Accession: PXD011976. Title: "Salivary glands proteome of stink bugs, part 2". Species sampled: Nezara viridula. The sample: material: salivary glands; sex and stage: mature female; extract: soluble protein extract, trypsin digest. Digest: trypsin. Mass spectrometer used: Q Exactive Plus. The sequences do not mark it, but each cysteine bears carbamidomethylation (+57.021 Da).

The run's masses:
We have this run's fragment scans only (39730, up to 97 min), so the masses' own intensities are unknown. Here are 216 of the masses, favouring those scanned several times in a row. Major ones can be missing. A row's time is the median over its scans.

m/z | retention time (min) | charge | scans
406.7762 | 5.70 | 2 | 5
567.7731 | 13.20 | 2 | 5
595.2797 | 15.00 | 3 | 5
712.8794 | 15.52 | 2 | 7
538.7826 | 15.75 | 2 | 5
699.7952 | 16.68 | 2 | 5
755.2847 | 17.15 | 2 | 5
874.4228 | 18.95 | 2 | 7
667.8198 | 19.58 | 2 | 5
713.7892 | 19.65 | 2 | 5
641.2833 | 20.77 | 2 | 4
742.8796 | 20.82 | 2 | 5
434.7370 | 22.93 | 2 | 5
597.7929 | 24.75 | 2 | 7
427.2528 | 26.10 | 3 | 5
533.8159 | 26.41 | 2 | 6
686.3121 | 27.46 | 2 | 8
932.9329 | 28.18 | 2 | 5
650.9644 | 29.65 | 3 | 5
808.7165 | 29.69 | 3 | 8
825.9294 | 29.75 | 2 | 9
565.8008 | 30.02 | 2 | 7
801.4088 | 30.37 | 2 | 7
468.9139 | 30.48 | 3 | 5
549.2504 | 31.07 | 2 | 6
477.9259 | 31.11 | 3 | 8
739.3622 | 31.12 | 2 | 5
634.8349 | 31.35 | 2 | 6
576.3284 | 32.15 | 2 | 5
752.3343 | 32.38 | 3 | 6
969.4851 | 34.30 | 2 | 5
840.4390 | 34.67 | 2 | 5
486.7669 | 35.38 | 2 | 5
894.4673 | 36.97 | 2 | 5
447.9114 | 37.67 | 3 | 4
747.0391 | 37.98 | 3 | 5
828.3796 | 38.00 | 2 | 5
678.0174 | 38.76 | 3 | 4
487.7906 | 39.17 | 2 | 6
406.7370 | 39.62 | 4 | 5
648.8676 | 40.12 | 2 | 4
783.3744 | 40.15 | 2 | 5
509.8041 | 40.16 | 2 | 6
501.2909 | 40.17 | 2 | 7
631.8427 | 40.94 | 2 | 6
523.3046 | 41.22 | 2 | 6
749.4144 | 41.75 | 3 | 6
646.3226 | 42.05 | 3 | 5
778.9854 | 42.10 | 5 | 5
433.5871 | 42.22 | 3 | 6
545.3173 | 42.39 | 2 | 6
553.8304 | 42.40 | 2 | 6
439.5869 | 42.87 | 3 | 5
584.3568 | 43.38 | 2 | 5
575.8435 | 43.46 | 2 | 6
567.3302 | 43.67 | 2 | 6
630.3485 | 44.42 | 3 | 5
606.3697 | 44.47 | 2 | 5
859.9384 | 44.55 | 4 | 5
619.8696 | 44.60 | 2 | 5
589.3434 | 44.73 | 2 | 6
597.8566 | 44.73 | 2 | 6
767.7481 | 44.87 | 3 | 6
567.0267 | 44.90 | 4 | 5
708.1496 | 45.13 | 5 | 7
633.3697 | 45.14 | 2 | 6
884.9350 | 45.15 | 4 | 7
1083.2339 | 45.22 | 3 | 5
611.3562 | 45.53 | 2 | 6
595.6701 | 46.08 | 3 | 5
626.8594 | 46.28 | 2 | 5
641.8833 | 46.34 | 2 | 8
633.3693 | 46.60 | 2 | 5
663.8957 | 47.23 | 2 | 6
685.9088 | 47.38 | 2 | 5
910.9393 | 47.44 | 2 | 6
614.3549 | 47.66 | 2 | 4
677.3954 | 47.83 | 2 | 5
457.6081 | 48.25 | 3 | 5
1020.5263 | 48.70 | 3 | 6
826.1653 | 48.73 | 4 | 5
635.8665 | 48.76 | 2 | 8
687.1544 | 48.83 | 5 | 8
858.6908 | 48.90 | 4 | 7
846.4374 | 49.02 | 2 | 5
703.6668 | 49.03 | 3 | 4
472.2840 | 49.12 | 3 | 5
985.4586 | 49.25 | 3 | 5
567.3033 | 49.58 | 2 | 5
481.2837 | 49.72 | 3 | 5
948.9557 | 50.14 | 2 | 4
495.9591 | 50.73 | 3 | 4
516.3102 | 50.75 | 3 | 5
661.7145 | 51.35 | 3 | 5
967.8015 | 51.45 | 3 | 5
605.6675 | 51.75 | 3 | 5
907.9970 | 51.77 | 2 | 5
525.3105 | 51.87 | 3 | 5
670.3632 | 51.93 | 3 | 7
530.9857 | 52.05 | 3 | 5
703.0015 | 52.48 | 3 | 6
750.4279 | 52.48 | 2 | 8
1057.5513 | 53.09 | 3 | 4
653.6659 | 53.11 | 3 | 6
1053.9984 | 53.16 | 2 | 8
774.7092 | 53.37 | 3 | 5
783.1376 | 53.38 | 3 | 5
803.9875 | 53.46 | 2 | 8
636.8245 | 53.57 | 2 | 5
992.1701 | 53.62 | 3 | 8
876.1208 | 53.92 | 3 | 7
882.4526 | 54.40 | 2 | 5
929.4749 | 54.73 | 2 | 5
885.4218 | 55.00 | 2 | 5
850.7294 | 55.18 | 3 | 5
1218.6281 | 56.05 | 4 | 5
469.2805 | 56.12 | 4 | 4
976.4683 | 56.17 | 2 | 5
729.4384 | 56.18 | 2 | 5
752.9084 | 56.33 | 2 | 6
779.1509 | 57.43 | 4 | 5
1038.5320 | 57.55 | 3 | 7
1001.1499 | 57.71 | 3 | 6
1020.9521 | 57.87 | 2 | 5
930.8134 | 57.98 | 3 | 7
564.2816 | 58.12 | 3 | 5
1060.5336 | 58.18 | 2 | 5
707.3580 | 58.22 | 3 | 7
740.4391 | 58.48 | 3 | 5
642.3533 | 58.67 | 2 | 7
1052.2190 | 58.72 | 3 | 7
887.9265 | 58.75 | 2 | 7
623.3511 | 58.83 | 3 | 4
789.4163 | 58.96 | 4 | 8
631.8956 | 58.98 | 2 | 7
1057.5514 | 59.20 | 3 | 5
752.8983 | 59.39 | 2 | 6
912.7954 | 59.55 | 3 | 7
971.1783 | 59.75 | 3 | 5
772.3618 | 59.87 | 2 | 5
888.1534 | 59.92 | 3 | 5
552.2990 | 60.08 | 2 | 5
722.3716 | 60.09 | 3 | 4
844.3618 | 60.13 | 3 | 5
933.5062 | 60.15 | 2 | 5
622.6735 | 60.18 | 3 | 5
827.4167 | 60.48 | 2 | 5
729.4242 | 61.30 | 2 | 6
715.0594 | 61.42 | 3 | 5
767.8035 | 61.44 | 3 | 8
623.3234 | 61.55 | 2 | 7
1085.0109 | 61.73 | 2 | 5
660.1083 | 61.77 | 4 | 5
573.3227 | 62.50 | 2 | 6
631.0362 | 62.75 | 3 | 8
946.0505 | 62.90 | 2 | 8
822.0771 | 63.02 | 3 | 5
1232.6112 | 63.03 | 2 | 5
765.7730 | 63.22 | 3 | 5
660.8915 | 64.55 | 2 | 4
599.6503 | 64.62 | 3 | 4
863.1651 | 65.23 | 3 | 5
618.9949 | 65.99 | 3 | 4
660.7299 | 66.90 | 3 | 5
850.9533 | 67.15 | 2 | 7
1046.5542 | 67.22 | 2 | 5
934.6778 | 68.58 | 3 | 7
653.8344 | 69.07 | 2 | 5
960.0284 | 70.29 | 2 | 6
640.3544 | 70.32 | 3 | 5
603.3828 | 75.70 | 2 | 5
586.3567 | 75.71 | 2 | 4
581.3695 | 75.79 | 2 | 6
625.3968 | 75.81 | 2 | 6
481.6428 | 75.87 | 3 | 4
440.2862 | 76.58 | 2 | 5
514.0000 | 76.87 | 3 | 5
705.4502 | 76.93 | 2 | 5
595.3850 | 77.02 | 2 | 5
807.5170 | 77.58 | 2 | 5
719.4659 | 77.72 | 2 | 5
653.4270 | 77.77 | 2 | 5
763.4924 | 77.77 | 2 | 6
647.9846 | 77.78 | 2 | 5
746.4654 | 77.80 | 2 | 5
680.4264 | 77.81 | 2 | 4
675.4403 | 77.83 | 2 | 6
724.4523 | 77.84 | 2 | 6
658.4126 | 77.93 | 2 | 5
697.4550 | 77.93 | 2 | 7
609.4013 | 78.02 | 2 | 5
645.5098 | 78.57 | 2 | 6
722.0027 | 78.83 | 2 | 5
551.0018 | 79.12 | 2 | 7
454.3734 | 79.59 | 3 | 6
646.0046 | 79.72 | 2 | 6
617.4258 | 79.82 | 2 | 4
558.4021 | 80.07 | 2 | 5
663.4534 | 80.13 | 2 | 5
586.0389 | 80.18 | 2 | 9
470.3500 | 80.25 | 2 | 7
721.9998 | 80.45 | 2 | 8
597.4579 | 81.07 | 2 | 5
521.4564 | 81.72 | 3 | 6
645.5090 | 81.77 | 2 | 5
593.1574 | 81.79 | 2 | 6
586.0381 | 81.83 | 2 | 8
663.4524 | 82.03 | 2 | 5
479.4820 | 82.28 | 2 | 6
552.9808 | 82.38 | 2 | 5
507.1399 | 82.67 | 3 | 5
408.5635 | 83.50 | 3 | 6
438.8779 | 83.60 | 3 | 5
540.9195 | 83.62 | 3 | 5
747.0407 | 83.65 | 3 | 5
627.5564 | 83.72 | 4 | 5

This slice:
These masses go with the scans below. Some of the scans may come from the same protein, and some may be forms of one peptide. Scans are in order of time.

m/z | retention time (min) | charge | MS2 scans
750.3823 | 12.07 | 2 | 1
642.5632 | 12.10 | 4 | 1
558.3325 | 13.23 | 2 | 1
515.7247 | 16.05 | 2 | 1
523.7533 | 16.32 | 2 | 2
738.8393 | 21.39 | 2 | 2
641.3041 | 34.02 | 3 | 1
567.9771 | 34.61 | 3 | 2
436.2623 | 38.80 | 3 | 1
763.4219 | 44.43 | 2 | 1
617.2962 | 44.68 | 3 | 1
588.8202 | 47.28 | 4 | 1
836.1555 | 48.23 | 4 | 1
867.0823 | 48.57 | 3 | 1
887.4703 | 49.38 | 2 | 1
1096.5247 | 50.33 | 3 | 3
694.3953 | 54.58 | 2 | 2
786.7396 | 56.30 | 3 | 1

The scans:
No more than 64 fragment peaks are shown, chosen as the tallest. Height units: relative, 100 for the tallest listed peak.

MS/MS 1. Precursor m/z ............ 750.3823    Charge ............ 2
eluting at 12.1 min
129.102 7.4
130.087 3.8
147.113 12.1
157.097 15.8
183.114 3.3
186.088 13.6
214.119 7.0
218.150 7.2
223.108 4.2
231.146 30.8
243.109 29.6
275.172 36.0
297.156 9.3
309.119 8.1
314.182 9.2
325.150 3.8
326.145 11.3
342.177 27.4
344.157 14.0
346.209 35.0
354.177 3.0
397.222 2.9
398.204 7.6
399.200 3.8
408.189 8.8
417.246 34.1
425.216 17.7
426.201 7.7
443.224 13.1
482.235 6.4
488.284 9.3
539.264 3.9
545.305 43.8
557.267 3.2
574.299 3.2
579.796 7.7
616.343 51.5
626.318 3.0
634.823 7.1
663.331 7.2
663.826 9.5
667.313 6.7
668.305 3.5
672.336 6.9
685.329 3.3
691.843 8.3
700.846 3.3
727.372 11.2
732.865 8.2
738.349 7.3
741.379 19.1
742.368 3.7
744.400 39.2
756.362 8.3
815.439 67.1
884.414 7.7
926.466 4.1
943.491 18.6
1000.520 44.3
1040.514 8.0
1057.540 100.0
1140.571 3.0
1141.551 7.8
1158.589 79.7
Annotated peaks: 129.102 -> a2, 130.087 -> y1-NH3, 147.113 -> y1, 157.097 -> b2, 186.088 -> internal-GQ, 214.119 -> b3, 218.150 -> y2, 243.109 -> internal-GGQ, 275.172 -> y3, 314.182 -> a4, 325.150 -> b4-NH3, 342.177 -> b4, 344.157 -> internal-GGQT, 346.209 -> y4, 399.200 -> internal-QAQA, 417.246 -> y5, 425.216 -> b5-H2O, 426.201 -> b5-NH3, 443.224 -> b5, 482.235 -> b6-H2O, 488.284 -> y6, 545.305 -> y7, 557.267 -> b7, 579.796 -> y14++, 616.343 -> y8, 634.823 -> y15-H2O++, 663.331 -> y16-H2O++, 663.826 -> y16-NH3++, 667.313 -> b8-H2O, 668.305 -> b8-NH3, 672.336 -> y16++, 685.329 -> b8, 691.843 -> y17-H2O++, 700.846 -> y17++, 727.372 -> y9-NH3, 738.349 -> b9-H2O, 741.379 -> prec-H2O++, 744.400 -> y9, 756.362 -> b9, 815.439 -> y10, 884.414 -> b10, 926.466 -> y11-NH3, 943.491 -> y11, 1000.520 -> y12, 1040.514 -> y13-NH3, 1057.540 -> y13, 1140.571 -> y14-H2O, 1141.551 -> y14-NH3, 1158.589 -> y14
Best candidate: VGGQTGGQAQAGAAAGAK (confidence 0.99)
Source protein: Fibroin heavy chain-like (NEZAVI_LOCUS10377, A0A9P0HF89)

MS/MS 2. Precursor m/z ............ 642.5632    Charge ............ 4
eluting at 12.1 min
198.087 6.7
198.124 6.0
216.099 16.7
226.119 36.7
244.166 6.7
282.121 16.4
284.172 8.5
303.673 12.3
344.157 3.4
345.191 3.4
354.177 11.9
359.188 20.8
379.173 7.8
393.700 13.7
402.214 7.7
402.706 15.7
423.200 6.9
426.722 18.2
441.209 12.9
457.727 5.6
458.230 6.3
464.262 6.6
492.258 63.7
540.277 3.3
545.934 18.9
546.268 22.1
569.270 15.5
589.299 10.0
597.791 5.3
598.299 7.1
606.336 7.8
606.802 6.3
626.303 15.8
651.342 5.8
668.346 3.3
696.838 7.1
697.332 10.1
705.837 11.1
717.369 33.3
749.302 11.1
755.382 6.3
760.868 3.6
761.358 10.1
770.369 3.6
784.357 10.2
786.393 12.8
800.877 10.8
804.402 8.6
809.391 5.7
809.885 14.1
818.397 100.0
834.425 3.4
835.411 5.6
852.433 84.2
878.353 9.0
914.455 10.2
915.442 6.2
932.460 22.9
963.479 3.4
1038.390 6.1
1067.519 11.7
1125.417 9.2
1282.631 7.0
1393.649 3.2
Annotated peaks: 198.087 -> internal-QS-H2O, 198.124 -> internal-PQ-CO, 216.099 -> internal-QS, 226.119 -> internal-PQ, 282.121 -> b3, 284.172 -> y2, 344.157 -> internal-QSQ, 354.177 -> internal-QPQ, 359.188 -> b7++, 379.173 -> b4, 393.700 -> b8-H2O++, 402.706 -> b8++, 426.722 -> y7++, 441.209 -> internal-PQSQ, 457.727 -> b9-H2O++, 458.230 -> b9-H2O++ iso1, 464.262 -> a5, 492.258 -> b5, 545.934 -> y14+++, 546.268 -> y14+++ iso1, 569.270 -> internal-PQQSQ, 598.299 -> y10++, 668.346 -> y5, 696.838 -> y12-H2O++, 697.332 -> y12-NH3++, 705.837 -> y12++, 717.369 -> b7, 755.382 -> y6, 760.868 -> y13-H2O++, 761.358 -> y13-NH3++, 786.393 -> b8-H2O, 804.402 -> b8, 809.391 -> y14-H2O++, 809.885 -> y14-NH3++, 818.397 -> y14++, 834.425 -> y7-H2O, 835.411 -> y7-NH3, 852.433 -> y7, 914.455 -> b9-H2O, 915.442 -> b9-NH3, 932.460 -> b9, 1067.519 -> y9, 1393.649 -> y12-NH3
Best candidate: SGHPLPQSQPQQSQSQPSQQQHK (confidence 0.99)
Source protein: DRBM domain-containing protein (NEZAVI_LOCUS9734, A0A9P0MS06)

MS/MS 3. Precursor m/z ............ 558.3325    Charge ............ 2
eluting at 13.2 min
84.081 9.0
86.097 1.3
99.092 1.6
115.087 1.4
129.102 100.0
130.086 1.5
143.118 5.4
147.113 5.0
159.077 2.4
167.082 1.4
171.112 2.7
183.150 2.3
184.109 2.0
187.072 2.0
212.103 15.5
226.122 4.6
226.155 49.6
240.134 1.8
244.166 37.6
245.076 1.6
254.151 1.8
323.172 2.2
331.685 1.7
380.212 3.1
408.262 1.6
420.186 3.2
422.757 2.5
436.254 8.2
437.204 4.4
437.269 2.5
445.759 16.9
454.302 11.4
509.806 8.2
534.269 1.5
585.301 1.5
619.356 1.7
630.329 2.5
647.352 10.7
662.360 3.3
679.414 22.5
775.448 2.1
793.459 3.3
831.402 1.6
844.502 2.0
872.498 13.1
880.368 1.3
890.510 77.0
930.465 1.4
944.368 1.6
Annotated peaks: -
Best candidate: unknown

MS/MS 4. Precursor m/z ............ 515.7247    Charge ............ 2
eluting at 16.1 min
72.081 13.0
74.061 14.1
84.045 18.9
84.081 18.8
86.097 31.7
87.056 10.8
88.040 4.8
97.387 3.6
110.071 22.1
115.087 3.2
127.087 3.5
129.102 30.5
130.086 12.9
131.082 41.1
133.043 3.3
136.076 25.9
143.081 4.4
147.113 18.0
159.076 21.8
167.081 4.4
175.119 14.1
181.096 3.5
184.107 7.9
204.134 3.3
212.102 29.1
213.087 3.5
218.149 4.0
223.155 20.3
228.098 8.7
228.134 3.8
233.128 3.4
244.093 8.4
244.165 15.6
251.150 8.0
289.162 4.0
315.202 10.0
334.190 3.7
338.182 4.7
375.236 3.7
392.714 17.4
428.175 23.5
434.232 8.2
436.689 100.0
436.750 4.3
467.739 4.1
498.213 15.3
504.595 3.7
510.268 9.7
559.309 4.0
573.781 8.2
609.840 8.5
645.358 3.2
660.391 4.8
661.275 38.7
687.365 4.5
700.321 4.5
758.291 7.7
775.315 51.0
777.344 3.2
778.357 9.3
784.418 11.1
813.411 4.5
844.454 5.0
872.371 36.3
Annotated peaks: -
Best candidate: no confident match

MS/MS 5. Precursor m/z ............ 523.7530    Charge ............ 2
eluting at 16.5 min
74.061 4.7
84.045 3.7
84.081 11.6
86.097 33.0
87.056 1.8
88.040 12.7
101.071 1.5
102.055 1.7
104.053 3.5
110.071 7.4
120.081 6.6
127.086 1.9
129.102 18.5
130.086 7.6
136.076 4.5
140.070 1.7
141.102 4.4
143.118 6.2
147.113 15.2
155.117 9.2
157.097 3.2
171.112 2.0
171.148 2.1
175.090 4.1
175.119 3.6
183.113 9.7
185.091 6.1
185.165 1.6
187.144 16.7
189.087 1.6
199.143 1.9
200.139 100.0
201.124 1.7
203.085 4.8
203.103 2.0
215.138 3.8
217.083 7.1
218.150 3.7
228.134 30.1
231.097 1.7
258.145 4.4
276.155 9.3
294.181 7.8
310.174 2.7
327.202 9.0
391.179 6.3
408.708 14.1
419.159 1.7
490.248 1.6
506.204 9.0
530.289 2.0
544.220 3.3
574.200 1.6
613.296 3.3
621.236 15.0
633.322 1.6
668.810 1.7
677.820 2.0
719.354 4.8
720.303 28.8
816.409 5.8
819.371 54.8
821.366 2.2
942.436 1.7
Annotated peaks: 84.045 -> imm E-H2O, 84.081 -> imm K-NH3, 86.097 -> imm L/I, 87.056 -> a1, 88.040 -> imm D, 102.055 -> imm E, 129.102 -> y1-H2O, 130.086 -> y1-NH3, 147.113 -> y1, 171.148 -> internal-VV-CO, 199.143 -> internal-VV, 200.139 -> a2, 228.134 -> b2, 258.145 -> y2-H2O, 276.155 -> y2, 310.174 -> b3-NH3, 327.202 -> b3, 391.179 -> y3, 506.204 -> y4, 621.236 -> y5, 720.303 -> y6, 819.371 -> y7
Best candidate: NIVVDDDEK (confidence 0.99)
Source protein: Anamorsin homolog (NEZAVI_LOCUS8208, A0A9P0HAH1)

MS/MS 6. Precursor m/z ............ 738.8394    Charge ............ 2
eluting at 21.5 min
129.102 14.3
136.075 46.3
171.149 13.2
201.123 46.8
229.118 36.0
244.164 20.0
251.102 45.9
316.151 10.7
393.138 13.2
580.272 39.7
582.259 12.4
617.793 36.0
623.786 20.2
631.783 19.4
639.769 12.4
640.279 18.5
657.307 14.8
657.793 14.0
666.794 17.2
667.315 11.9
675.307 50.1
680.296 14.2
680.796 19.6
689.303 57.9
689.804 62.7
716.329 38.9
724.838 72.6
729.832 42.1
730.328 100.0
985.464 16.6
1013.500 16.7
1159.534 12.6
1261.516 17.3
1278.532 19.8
Annotated peaks: -
Best candidate: no reliable match

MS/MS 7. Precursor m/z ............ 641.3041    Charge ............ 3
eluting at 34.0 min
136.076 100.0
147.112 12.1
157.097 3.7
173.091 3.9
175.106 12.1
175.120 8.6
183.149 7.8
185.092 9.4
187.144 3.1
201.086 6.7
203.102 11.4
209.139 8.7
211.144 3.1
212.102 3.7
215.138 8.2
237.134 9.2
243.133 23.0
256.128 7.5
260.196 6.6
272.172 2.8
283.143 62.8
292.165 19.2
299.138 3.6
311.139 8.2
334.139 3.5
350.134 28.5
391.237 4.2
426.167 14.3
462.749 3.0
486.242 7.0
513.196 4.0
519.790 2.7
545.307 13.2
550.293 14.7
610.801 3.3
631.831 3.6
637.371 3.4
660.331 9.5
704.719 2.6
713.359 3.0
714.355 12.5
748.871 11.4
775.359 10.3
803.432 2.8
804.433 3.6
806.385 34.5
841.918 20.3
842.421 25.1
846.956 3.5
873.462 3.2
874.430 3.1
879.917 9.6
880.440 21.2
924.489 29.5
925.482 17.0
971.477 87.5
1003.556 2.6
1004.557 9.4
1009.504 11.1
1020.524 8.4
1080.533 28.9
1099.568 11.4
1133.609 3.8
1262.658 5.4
Annotated peaks: 136.076 -> imm Y, 175.120 -> y1, 283.143 -> a2, 292.165 -> internal-YK, 311.139 -> b2, 334.139 -> internal-FDA, 350.134 -> internal-DAY, 426.167 -> b3, 486.242 -> y8++, 513.196 -> internal-DAYY, 545.307 -> y4, 550.293 -> y9++, 631.831 -> y10++, 660.331 -> y5, 713.359 -> y11++, 748.871 -> y12++, 775.359 -> y6, 806.385 -> y13++, 874.430 -> y7, 879.917 -> y14++, 971.477 -> y8, 1099.568 -> y9, 1262.658 -> y10
Best candidate: YFDAYYKPVDDLQER (confidence 0.99)
Source protein: Endoplasmic reticulum-Golgi intermediate compartment protein 3 (NEZAVI_LOCUS7225, A0A9P0H8H3)

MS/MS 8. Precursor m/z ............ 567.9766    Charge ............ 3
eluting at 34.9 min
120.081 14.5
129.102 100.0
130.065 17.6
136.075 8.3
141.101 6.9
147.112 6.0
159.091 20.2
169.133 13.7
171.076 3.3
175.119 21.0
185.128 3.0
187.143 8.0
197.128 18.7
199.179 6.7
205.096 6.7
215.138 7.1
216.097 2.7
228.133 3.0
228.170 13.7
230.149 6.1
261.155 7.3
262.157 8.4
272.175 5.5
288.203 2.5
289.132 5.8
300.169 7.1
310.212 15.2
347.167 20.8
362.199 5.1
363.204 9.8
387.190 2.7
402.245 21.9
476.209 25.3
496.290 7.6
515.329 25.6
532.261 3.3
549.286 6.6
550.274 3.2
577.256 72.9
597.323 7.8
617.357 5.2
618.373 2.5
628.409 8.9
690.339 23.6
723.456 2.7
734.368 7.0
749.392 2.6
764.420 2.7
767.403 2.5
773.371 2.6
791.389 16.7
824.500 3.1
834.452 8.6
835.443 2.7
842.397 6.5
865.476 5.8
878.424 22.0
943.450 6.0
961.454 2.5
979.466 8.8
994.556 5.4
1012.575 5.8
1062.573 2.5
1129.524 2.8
Annotated peaks: 159.091 -> imm W, 175.119 -> y1, 228.170 -> b2, 289.132 -> y5++, 310.212 -> internal-PVL, 347.167 -> y3, 387.190 -> y7-H2O++, 476.209 -> y4, 496.290 -> internal-PVLW, 577.256 -> y5, 690.339 -> y6, 723.456 -> b6, 773.371 -> y7-H2O, 791.389 -> y7, 824.500 -> b7, 878.424 -> y8, 961.454 -> y9-H2O, 979.466 -> y9, 1012.575 -> b9
Best candidate: VKPVLWTSTLTEGDR (confidence 0.99)
Source protein: beta-N-acetylhexosaminidase (NEZAVI_LOCUS4843, A0A9P0H3I3)

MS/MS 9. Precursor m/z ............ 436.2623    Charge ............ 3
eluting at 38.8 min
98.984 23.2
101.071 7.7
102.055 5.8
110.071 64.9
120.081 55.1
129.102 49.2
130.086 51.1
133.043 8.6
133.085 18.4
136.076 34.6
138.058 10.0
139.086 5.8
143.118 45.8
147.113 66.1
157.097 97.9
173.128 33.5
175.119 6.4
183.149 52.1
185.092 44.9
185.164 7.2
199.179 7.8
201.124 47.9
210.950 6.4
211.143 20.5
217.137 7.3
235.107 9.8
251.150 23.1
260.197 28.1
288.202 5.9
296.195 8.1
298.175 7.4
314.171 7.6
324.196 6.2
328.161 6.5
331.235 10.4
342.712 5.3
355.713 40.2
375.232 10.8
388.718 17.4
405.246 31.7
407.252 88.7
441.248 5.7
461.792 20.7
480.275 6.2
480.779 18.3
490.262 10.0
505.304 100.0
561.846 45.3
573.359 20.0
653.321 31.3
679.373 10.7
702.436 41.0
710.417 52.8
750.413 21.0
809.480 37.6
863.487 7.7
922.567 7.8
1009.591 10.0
Annotated peaks: 102.055 -> imm E, 110.071 -> imm H, 129.102 -> y1-H2O, 130.086 -> y1-NH3, 147.113 -> y1, 157.097 -> a2, 173.128 -> internal-IS-CO, 183.149 -> internal-PI-CO, 185.092 -> b2, 201.124 -> internal-IS, 211.143 -> internal-PI, 260.197 -> y2, 298.175 -> b3, 314.171 -> internal-EIA, 331.235 -> y3, 355.713 -> y6++, 405.246 -> y7++, 407.252 -> y11+++, 461.792 -> y8++, 480.275 -> b5-H2O, 505.304 -> y9++, 561.846 -> y10++, 573.359 -> y5, 710.417 -> y6, 809.480 -> y7, 922.567 -> y8, 1009.591 -> y9
Best candidate: SPISLVHEIALK (confidence 0.99)
Source protein: DRBM domain-containing protein (NEZAVI_LOCUS9734, A0A9P0MS06)

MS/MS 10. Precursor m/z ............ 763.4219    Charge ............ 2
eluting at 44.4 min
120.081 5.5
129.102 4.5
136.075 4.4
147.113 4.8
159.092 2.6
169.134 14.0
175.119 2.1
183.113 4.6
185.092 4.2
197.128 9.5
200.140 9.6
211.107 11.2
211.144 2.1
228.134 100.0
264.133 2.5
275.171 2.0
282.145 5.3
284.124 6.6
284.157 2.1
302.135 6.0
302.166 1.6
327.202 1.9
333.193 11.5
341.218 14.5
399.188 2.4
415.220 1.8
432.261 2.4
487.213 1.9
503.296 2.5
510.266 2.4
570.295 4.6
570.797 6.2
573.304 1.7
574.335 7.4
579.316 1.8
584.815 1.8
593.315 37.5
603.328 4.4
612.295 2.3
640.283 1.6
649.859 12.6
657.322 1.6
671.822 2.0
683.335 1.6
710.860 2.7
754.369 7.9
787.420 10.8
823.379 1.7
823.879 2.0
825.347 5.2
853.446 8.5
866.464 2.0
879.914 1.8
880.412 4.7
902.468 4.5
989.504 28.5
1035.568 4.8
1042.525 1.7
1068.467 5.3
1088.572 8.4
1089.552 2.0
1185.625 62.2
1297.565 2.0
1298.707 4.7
Annotated peaks: 129.102 -> y1-H2O, 147.113 -> y1, 159.092 -> imm W, 169.134 -> internal-PV-CO, 197.128 -> internal-PV, 200.140 -> a2, 211.107 -> b2-NH3, 211.144 -> internal-LP, 228.134 -> b2, 284.124 -> internal-VSD-H2O, 302.135 -> internal-VSD, 333.193 -> y2, 341.218 -> b3, 399.188 -> internal-PVSD, 432.261 -> y3, 503.296 -> y4, 574.335 -> y5, 593.315 -> y11++, 612.295 -> internal-PVSDNV, 649.859 -> y12++, 853.446 -> b8, 902.468 -> y8, 989.504 -> y9, 1088.572 -> y10, 1185.625 -> y11, 1298.707 -> y12
Best candidate: INLPVSDNVAAVWK (confidence 0.99)
Source protein: Anamorsin homolog (NEZAVI_LOCUS8208, A0A9P0HAH1)

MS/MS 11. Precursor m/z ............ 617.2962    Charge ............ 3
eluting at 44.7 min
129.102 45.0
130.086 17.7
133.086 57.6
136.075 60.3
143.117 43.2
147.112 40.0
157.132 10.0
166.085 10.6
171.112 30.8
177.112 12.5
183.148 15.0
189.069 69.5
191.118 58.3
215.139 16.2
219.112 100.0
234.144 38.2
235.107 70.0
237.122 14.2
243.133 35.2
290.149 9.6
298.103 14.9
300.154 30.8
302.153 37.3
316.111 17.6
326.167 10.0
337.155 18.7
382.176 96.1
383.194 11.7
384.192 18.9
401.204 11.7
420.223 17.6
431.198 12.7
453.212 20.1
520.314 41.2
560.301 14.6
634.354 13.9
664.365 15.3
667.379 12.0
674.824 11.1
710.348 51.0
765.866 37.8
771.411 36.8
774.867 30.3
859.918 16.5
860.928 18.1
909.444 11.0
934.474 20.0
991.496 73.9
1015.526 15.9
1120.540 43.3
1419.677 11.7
Annotated peaks: 129.102 -> y1-H2O, 130.086 -> y1-NH3, 136.075 -> imm Y, 143.117 -> internal-GL-CO, 147.112 -> y1, 171.112 -> internal-GL, 189.069 -> b2, 215.139 -> internal-TL, 234.144 -> y2, 243.133 -> internal-LE, 298.103 -> internal-EAD-H2O, 300.154 -> internal-GLE, 302.153 -> b3, 316.111 -> internal-EAD, 420.223 -> y3, 431.198 -> b4, 634.354 -> y5, 674.824 -> y11++, 710.348 -> y12++, 765.866 -> y13-H2O++, 771.411 -> y6, 774.867 -> y13++, 859.918 -> y15++, 934.474 -> y7, 991.496 -> y8, 1120.540 -> y9, 1419.677 -> y12
Best candidate: MGLEADLEGYHTLWSK (confidence 0.99)
Source protein: beta-N-acetylhexosaminidase (NEZAVI_LOCUS4843, A0A9P0H3I3)

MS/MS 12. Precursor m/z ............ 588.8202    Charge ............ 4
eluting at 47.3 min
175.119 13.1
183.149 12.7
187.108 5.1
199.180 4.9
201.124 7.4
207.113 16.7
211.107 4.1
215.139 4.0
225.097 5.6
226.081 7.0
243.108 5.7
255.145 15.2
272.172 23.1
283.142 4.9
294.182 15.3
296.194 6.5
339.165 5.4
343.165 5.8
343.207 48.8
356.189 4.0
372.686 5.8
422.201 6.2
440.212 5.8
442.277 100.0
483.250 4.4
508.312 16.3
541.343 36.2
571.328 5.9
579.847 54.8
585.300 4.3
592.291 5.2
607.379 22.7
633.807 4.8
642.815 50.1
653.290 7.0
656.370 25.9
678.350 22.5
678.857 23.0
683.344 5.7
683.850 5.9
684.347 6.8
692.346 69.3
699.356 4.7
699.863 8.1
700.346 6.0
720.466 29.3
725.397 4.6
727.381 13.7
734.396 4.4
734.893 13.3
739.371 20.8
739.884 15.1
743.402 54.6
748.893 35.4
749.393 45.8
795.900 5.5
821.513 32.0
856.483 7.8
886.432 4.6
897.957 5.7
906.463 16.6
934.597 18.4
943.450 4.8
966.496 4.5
Annotated peaks: 175.119 -> y1, 201.124 -> b2, 255.145 -> y2-NH3, 272.172 -> y2, 296.194 -> b3-H2O, 343.207 -> y3, 442.277 -> y4, 541.343 -> y5, 585.300 -> b11++, 633.807 -> b12-H2O++, 642.815 -> b12++, 656.370 -> y6, 683.344 -> b13-H2O++, 683.850 -> b13-H2O++ iso1, 684.347 -> b13-H2O++ iso2, 692.346 -> b13++, 725.397 -> y7-H2O, 739.884 -> b14-H2O++, 743.402 -> y7, 748.893 -> b14++, 749.393 -> b14++ iso1, 856.483 -> y8, 897.957 -> b17-NH3++, 906.463 -> b17++
Best candidate: LSLGDHKPSSFDVIISDVVAPR (confidence 0.99)
Source protein: Anamorsin homolog (NEZAVI_LOCUS8208, A0A9P0HAH1)
Another precursor seems to contribute: QNLTIVTLFK (2+), giving 243.108 -> b2, 294.182 -> y2, 508.312 -> y4, 607.379 -> y5, 720.466 -> y6, 821.513 -> y7, 934.597 -> y8

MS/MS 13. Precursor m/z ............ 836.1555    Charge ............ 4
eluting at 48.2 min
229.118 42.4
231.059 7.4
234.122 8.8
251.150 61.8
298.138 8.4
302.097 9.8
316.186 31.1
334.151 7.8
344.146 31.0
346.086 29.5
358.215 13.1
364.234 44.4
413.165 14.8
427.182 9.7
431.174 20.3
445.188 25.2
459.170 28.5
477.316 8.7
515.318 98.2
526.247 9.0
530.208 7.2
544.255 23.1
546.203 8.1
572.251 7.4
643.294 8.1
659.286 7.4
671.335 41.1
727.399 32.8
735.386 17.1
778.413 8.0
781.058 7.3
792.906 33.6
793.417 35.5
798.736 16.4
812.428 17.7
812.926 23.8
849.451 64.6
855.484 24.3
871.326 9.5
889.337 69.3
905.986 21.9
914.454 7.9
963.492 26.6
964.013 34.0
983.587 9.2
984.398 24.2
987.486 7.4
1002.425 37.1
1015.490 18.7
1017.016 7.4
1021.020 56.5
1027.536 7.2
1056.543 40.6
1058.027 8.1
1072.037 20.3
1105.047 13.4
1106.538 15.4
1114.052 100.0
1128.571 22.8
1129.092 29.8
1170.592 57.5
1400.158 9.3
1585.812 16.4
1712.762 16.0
Annotated peaks: 229.118 -> b2, 231.059 -> internal-DD, 302.097 -> internal-DAD, 344.146 -> b3, 346.086 -> internal-DDD, 427.182 -> b4-H2O, 431.174 -> internal-DDTV, 445.188 -> b4, 459.170 -> internal-DDDI, 515.318 -> y5, 526.247 -> b5-H2O, 544.255 -> b5, 659.286 -> b6, 727.399 -> y7, 735.386 -> y13++, 792.906 -> y14++, 849.451 -> y15++, 855.484 -> y8, 871.326 -> b8-H2O, 889.337 -> b8, 905.986 -> y16++, 963.492 -> y17++, 983.587 -> y9, 984.398 -> b9-H2O, 1002.425 -> b9, 1021.020 -> y18++, 1056.543 -> y19++, 1105.047 -> y20-H2O++, 1114.052 -> y20++, 1170.592 -> y21++
Best candidate: LDDTVDDDIIDADDLLDEEDLKKPDPASLK (confidence 0.99)
Source protein: Anamorsin homolog (NEZAVI_LOCUS8208, A0A9P0HAH1)

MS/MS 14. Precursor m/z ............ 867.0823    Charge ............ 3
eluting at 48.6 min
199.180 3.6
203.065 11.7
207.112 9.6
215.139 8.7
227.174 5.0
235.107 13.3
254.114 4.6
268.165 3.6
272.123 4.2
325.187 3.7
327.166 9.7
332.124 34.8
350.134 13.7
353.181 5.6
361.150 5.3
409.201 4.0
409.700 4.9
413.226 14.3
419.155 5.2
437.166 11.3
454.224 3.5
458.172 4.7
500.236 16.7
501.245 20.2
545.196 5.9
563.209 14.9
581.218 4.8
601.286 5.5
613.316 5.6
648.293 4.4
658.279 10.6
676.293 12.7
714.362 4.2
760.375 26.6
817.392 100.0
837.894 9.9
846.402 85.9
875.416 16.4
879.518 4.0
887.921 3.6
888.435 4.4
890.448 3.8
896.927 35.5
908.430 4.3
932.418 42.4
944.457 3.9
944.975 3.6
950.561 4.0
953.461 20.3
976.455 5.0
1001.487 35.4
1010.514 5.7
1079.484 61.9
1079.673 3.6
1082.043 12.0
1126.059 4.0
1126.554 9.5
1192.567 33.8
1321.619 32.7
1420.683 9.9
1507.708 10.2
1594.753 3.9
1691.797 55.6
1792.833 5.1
Annotated peaks: 199.180 -> internal-IL-CO, 203.065 -> b2, 207.112 -> internal-SF-CO, 215.139 -> internal-LT, 227.174 -> internal-IL, 235.107 -> internal-SF, 254.114 -> internal-PSS-H2O, 272.123 -> internal-PSS, 332.124 -> b3-H2O, 350.134 -> b3, 409.201 -> y7++, 413.226 -> y3, 419.155 -> b4-H2O, 437.166 -> b4, 500.236 -> internal-PSSVE, 563.209 -> b6-H2O, 581.218 -> b6, 613.316 -> internal-PSSVEI, 676.293 -> b7-H2O, 760.375 -> y6, 817.392 -> y7, 837.894 -> y15-NH3++, 846.402 -> y15++, 887.921 -> y16-H2O++, 896.927 -> y16++, 908.430 -> b9, 932.418 -> y8, 944.457 -> y17-H2O++, 953.461 -> y17++, 1001.487 -> y18-NH3++, 1079.484 -> y9, 1082.043 -> y20++, 1192.567 -> y10, 1321.619 -> y11, 1420.683 -> y12, 1507.708 -> y13, 1594.753 -> y14, 1691.797 -> y15, 1792.833 -> y16
Best candidate: DSFSGSILTPSSVEIFDGPSYTHR (confidence 0.99)
Source protein: beta-N-acetylhexosaminidase (NEZAVI_LOCUS4843, A0A9P0H3I3)

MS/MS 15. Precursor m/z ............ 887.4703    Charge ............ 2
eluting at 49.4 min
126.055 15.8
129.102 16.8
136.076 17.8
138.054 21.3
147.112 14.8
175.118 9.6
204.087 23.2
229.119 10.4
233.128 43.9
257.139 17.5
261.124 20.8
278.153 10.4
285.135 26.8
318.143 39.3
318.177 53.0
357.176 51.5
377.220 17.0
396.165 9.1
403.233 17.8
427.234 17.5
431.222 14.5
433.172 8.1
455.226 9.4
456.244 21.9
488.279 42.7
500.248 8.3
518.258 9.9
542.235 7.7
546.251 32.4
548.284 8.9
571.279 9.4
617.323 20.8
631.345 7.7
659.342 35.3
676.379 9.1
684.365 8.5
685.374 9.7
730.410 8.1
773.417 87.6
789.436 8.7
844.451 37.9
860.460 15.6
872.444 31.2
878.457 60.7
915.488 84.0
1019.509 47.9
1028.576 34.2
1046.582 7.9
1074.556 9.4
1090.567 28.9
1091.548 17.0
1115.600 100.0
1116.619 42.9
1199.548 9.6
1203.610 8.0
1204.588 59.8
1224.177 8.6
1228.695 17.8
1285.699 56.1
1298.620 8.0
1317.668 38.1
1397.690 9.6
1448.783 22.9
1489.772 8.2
Annotated peaks: 129.102 -> y1-H2O, 136.076 -> imm Y, 147.112 -> y1, 229.119 -> b2, 233.128 -> internal-PY-CO, 261.124 -> internal-PY, 318.143 -> internal-PYG, 318.177 -> y4, 357.176 -> internal-NLE, 433.172 -> internal-DPYG, 488.279 -> y6, 518.258 -> a5, 546.251 -> b5, 617.323 -> y7, 631.345 -> a6, 659.342 -> b6, 730.410 -> y8, 773.417 -> y16++, 844.451 -> y9, 878.457 -> prec-H2O++, 915.488 -> y10, 1028.576 -> y11, 1115.600 -> y12, 1228.695 -> y13, 1285.699 -> y14, 1448.783 -> y15
Best candidate: LDPYGLSIANLEGIGGGK (confidence 0.99)
Source protein: beta-N-acetylhexosaminidase (NEZAVI_LOCUS4843, A0A9P0H3I3)

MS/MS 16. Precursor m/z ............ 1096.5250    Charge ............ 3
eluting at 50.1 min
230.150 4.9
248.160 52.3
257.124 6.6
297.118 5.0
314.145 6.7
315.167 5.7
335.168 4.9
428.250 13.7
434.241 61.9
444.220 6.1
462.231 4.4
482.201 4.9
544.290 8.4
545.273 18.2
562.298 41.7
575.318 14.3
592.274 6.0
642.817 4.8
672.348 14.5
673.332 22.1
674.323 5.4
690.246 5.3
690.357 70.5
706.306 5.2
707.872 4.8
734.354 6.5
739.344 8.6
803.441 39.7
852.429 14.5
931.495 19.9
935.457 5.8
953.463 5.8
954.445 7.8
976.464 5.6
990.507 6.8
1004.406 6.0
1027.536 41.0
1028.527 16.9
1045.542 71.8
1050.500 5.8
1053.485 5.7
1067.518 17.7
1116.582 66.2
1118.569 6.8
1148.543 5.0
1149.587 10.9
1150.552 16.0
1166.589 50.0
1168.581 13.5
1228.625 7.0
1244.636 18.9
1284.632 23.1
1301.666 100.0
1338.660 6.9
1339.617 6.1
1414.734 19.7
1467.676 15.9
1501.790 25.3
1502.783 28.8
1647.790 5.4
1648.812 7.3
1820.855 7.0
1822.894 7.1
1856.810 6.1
Annotated peaks: -
Best candidate: unidentified
Several fragments fit a peptide of similar m/z: VLSGAFGGYTNVGDENGFSLGQANQIQQWTK (3+), giving 248.160 -> y2, 428.250 -> b5, 434.241 -> y3, 562.298 -> y4, 575.318 -> b6, 690.357 -> y5, 803.441 -> y6, 852.429 -> b9, 931.495 -> y7, 1045.542 -> y8, 1067.518 -> b11, 1116.582 -> y9, 1166.589 -> b12, 1244.636 -> y10, 1301.666 -> y11, 1414.734 -> y12, 1467.676 -> b15

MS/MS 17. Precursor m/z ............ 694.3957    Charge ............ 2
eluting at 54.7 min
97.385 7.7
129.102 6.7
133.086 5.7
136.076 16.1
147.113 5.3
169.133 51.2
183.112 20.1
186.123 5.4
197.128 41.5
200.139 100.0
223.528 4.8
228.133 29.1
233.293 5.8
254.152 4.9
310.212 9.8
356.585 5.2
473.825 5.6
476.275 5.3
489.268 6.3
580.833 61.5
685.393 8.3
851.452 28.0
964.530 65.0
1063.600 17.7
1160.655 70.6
Annotated peaks: 129.102 -> y1-H2O, 147.113 -> y1, 169.133 -> internal-PV-CO, 197.128 -> internal-PV, 200.139 -> a2, 228.133 -> b2, 310.212 -> internal-LPV, 476.275 -> y4, 489.268 -> internal-VLFE, 580.833 -> y10++, 685.393 -> prec-H2O++, 851.452 -> y7, 964.530 -> y8, 1063.600 -> y9, 1160.655 -> y10
Best candidate: NLPVLFEVISEK (confidence 0.99)
Source protein: DRBM domain-containing protein (NEZAVI_LOCUS9734, A0A9P0MS06)

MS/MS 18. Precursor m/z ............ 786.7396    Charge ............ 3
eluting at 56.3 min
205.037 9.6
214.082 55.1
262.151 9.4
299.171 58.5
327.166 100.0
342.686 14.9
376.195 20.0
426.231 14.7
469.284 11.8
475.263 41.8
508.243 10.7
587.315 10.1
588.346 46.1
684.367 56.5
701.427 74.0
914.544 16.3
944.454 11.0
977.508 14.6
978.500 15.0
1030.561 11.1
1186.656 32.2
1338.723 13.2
Annotated peaks: 214.082 -> b2, 262.151 -> y2, 299.171 -> a3, 327.166 -> b3, 376.195 -> y3, 426.231 -> b4, 475.263 -> y4, 588.346 -> y5, 701.427 -> y6, 914.544 -> y8, 1186.656 -> y11
Best candidate: [+42.0106]-GNLVNEFNLESGQNVLLVNSR (confidence 0.99)
Source protein: Anamorsin homolog (NEZAVI_LOCUS8208, A0A9P0HAH1)

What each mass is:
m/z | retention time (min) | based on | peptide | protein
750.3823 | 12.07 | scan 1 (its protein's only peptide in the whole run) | VGGQTGGQAQAGAAAGAK | Fibroin heavy chain-like (A0A9P0HF89) (rests on one peptide)
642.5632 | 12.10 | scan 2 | SGHPLPQSQPQQSQSQPSQQQHK | DRBM domain-containing protein (A0A9P0MS06)
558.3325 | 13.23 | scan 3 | not assigned | -
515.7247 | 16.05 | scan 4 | not assigned | -
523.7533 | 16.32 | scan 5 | NIVVDDDEK | Anamorsin homolog (A0A9P0HAH1)
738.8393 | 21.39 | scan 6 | not assigned | -
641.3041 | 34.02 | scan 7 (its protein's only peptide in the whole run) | YFDAYYKPVDDLQER | Endoplasmic reticulum-Golgi intermediate compartment protein 3 (A0A9P0H8H3) (rests on one peptide)
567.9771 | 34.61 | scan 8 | VKPVLWTSTLTEGDR | beta-N-acetylhexosaminidase (A0A9P0H3I3)
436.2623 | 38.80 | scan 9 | SPISLVHEIALK | DRBM domain-containing protein (A0A9P0MS06)
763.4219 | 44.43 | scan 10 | INLPVSDNVAAVWK | Anamorsin homolog (A0A9P0HAH1)
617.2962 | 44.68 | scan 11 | MGLEADLEGYHTLWSK | beta-N-acetylhexosaminidase (A0A9P0H3I3)
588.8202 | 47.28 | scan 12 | LSLGDHKPSSFDVIISDVVAPR | Anamorsin homolog (A0A9P0HAH1)
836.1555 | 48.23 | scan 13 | LDDTVDDDIIDADDLLDEEDLKKPDPASLK | Anamorsin homolog (A0A9P0HAH1)
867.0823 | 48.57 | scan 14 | DSFSGSILTPSSVEIFDGPSYTHR | beta-N-acetylhexosaminidase (A0A9P0H3I3)
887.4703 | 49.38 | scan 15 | LDPYGLSIANLEGIGGGK | beta-N-acetylhexosaminidase (A0A9P0H3I3)
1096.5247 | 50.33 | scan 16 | not assigned | -
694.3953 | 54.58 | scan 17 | NLPVLFEVISEK | DRBM domain-containing protein (A0A9P0MS06)
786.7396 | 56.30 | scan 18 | [+42.0106]-GNLVNEFNLESGQNVLLVNSR | Anamorsin homolog (A0A9P0HAH1)

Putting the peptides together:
- Scans 2, 9 and 17: 3 peptides of DRBM domain-containing protein (NEZAVI_LOCUS9734, A0A9P0MS06). These scans cover residues 318-329, 331-342 and 517-539 of its 722 residues.
- Scans 5, 10, 12, 13 and 18: 5 peptides of Anamorsin homolog (NEZAVI_LOCUS8208, A0A9P0HAH1). These scans cover residues 2-22, 54-75, 126-134 and 166-209 of its 285 residues.
- Scans 8, 11, 14 and 15: 4 peptides of beta-N-acetylhexosaminidase (NEZAVI_LOCUS4843, A0A9P0H3I3). These scans cover residues 88-105, 196-219, 394-409 and 426-440 of its 606 residues.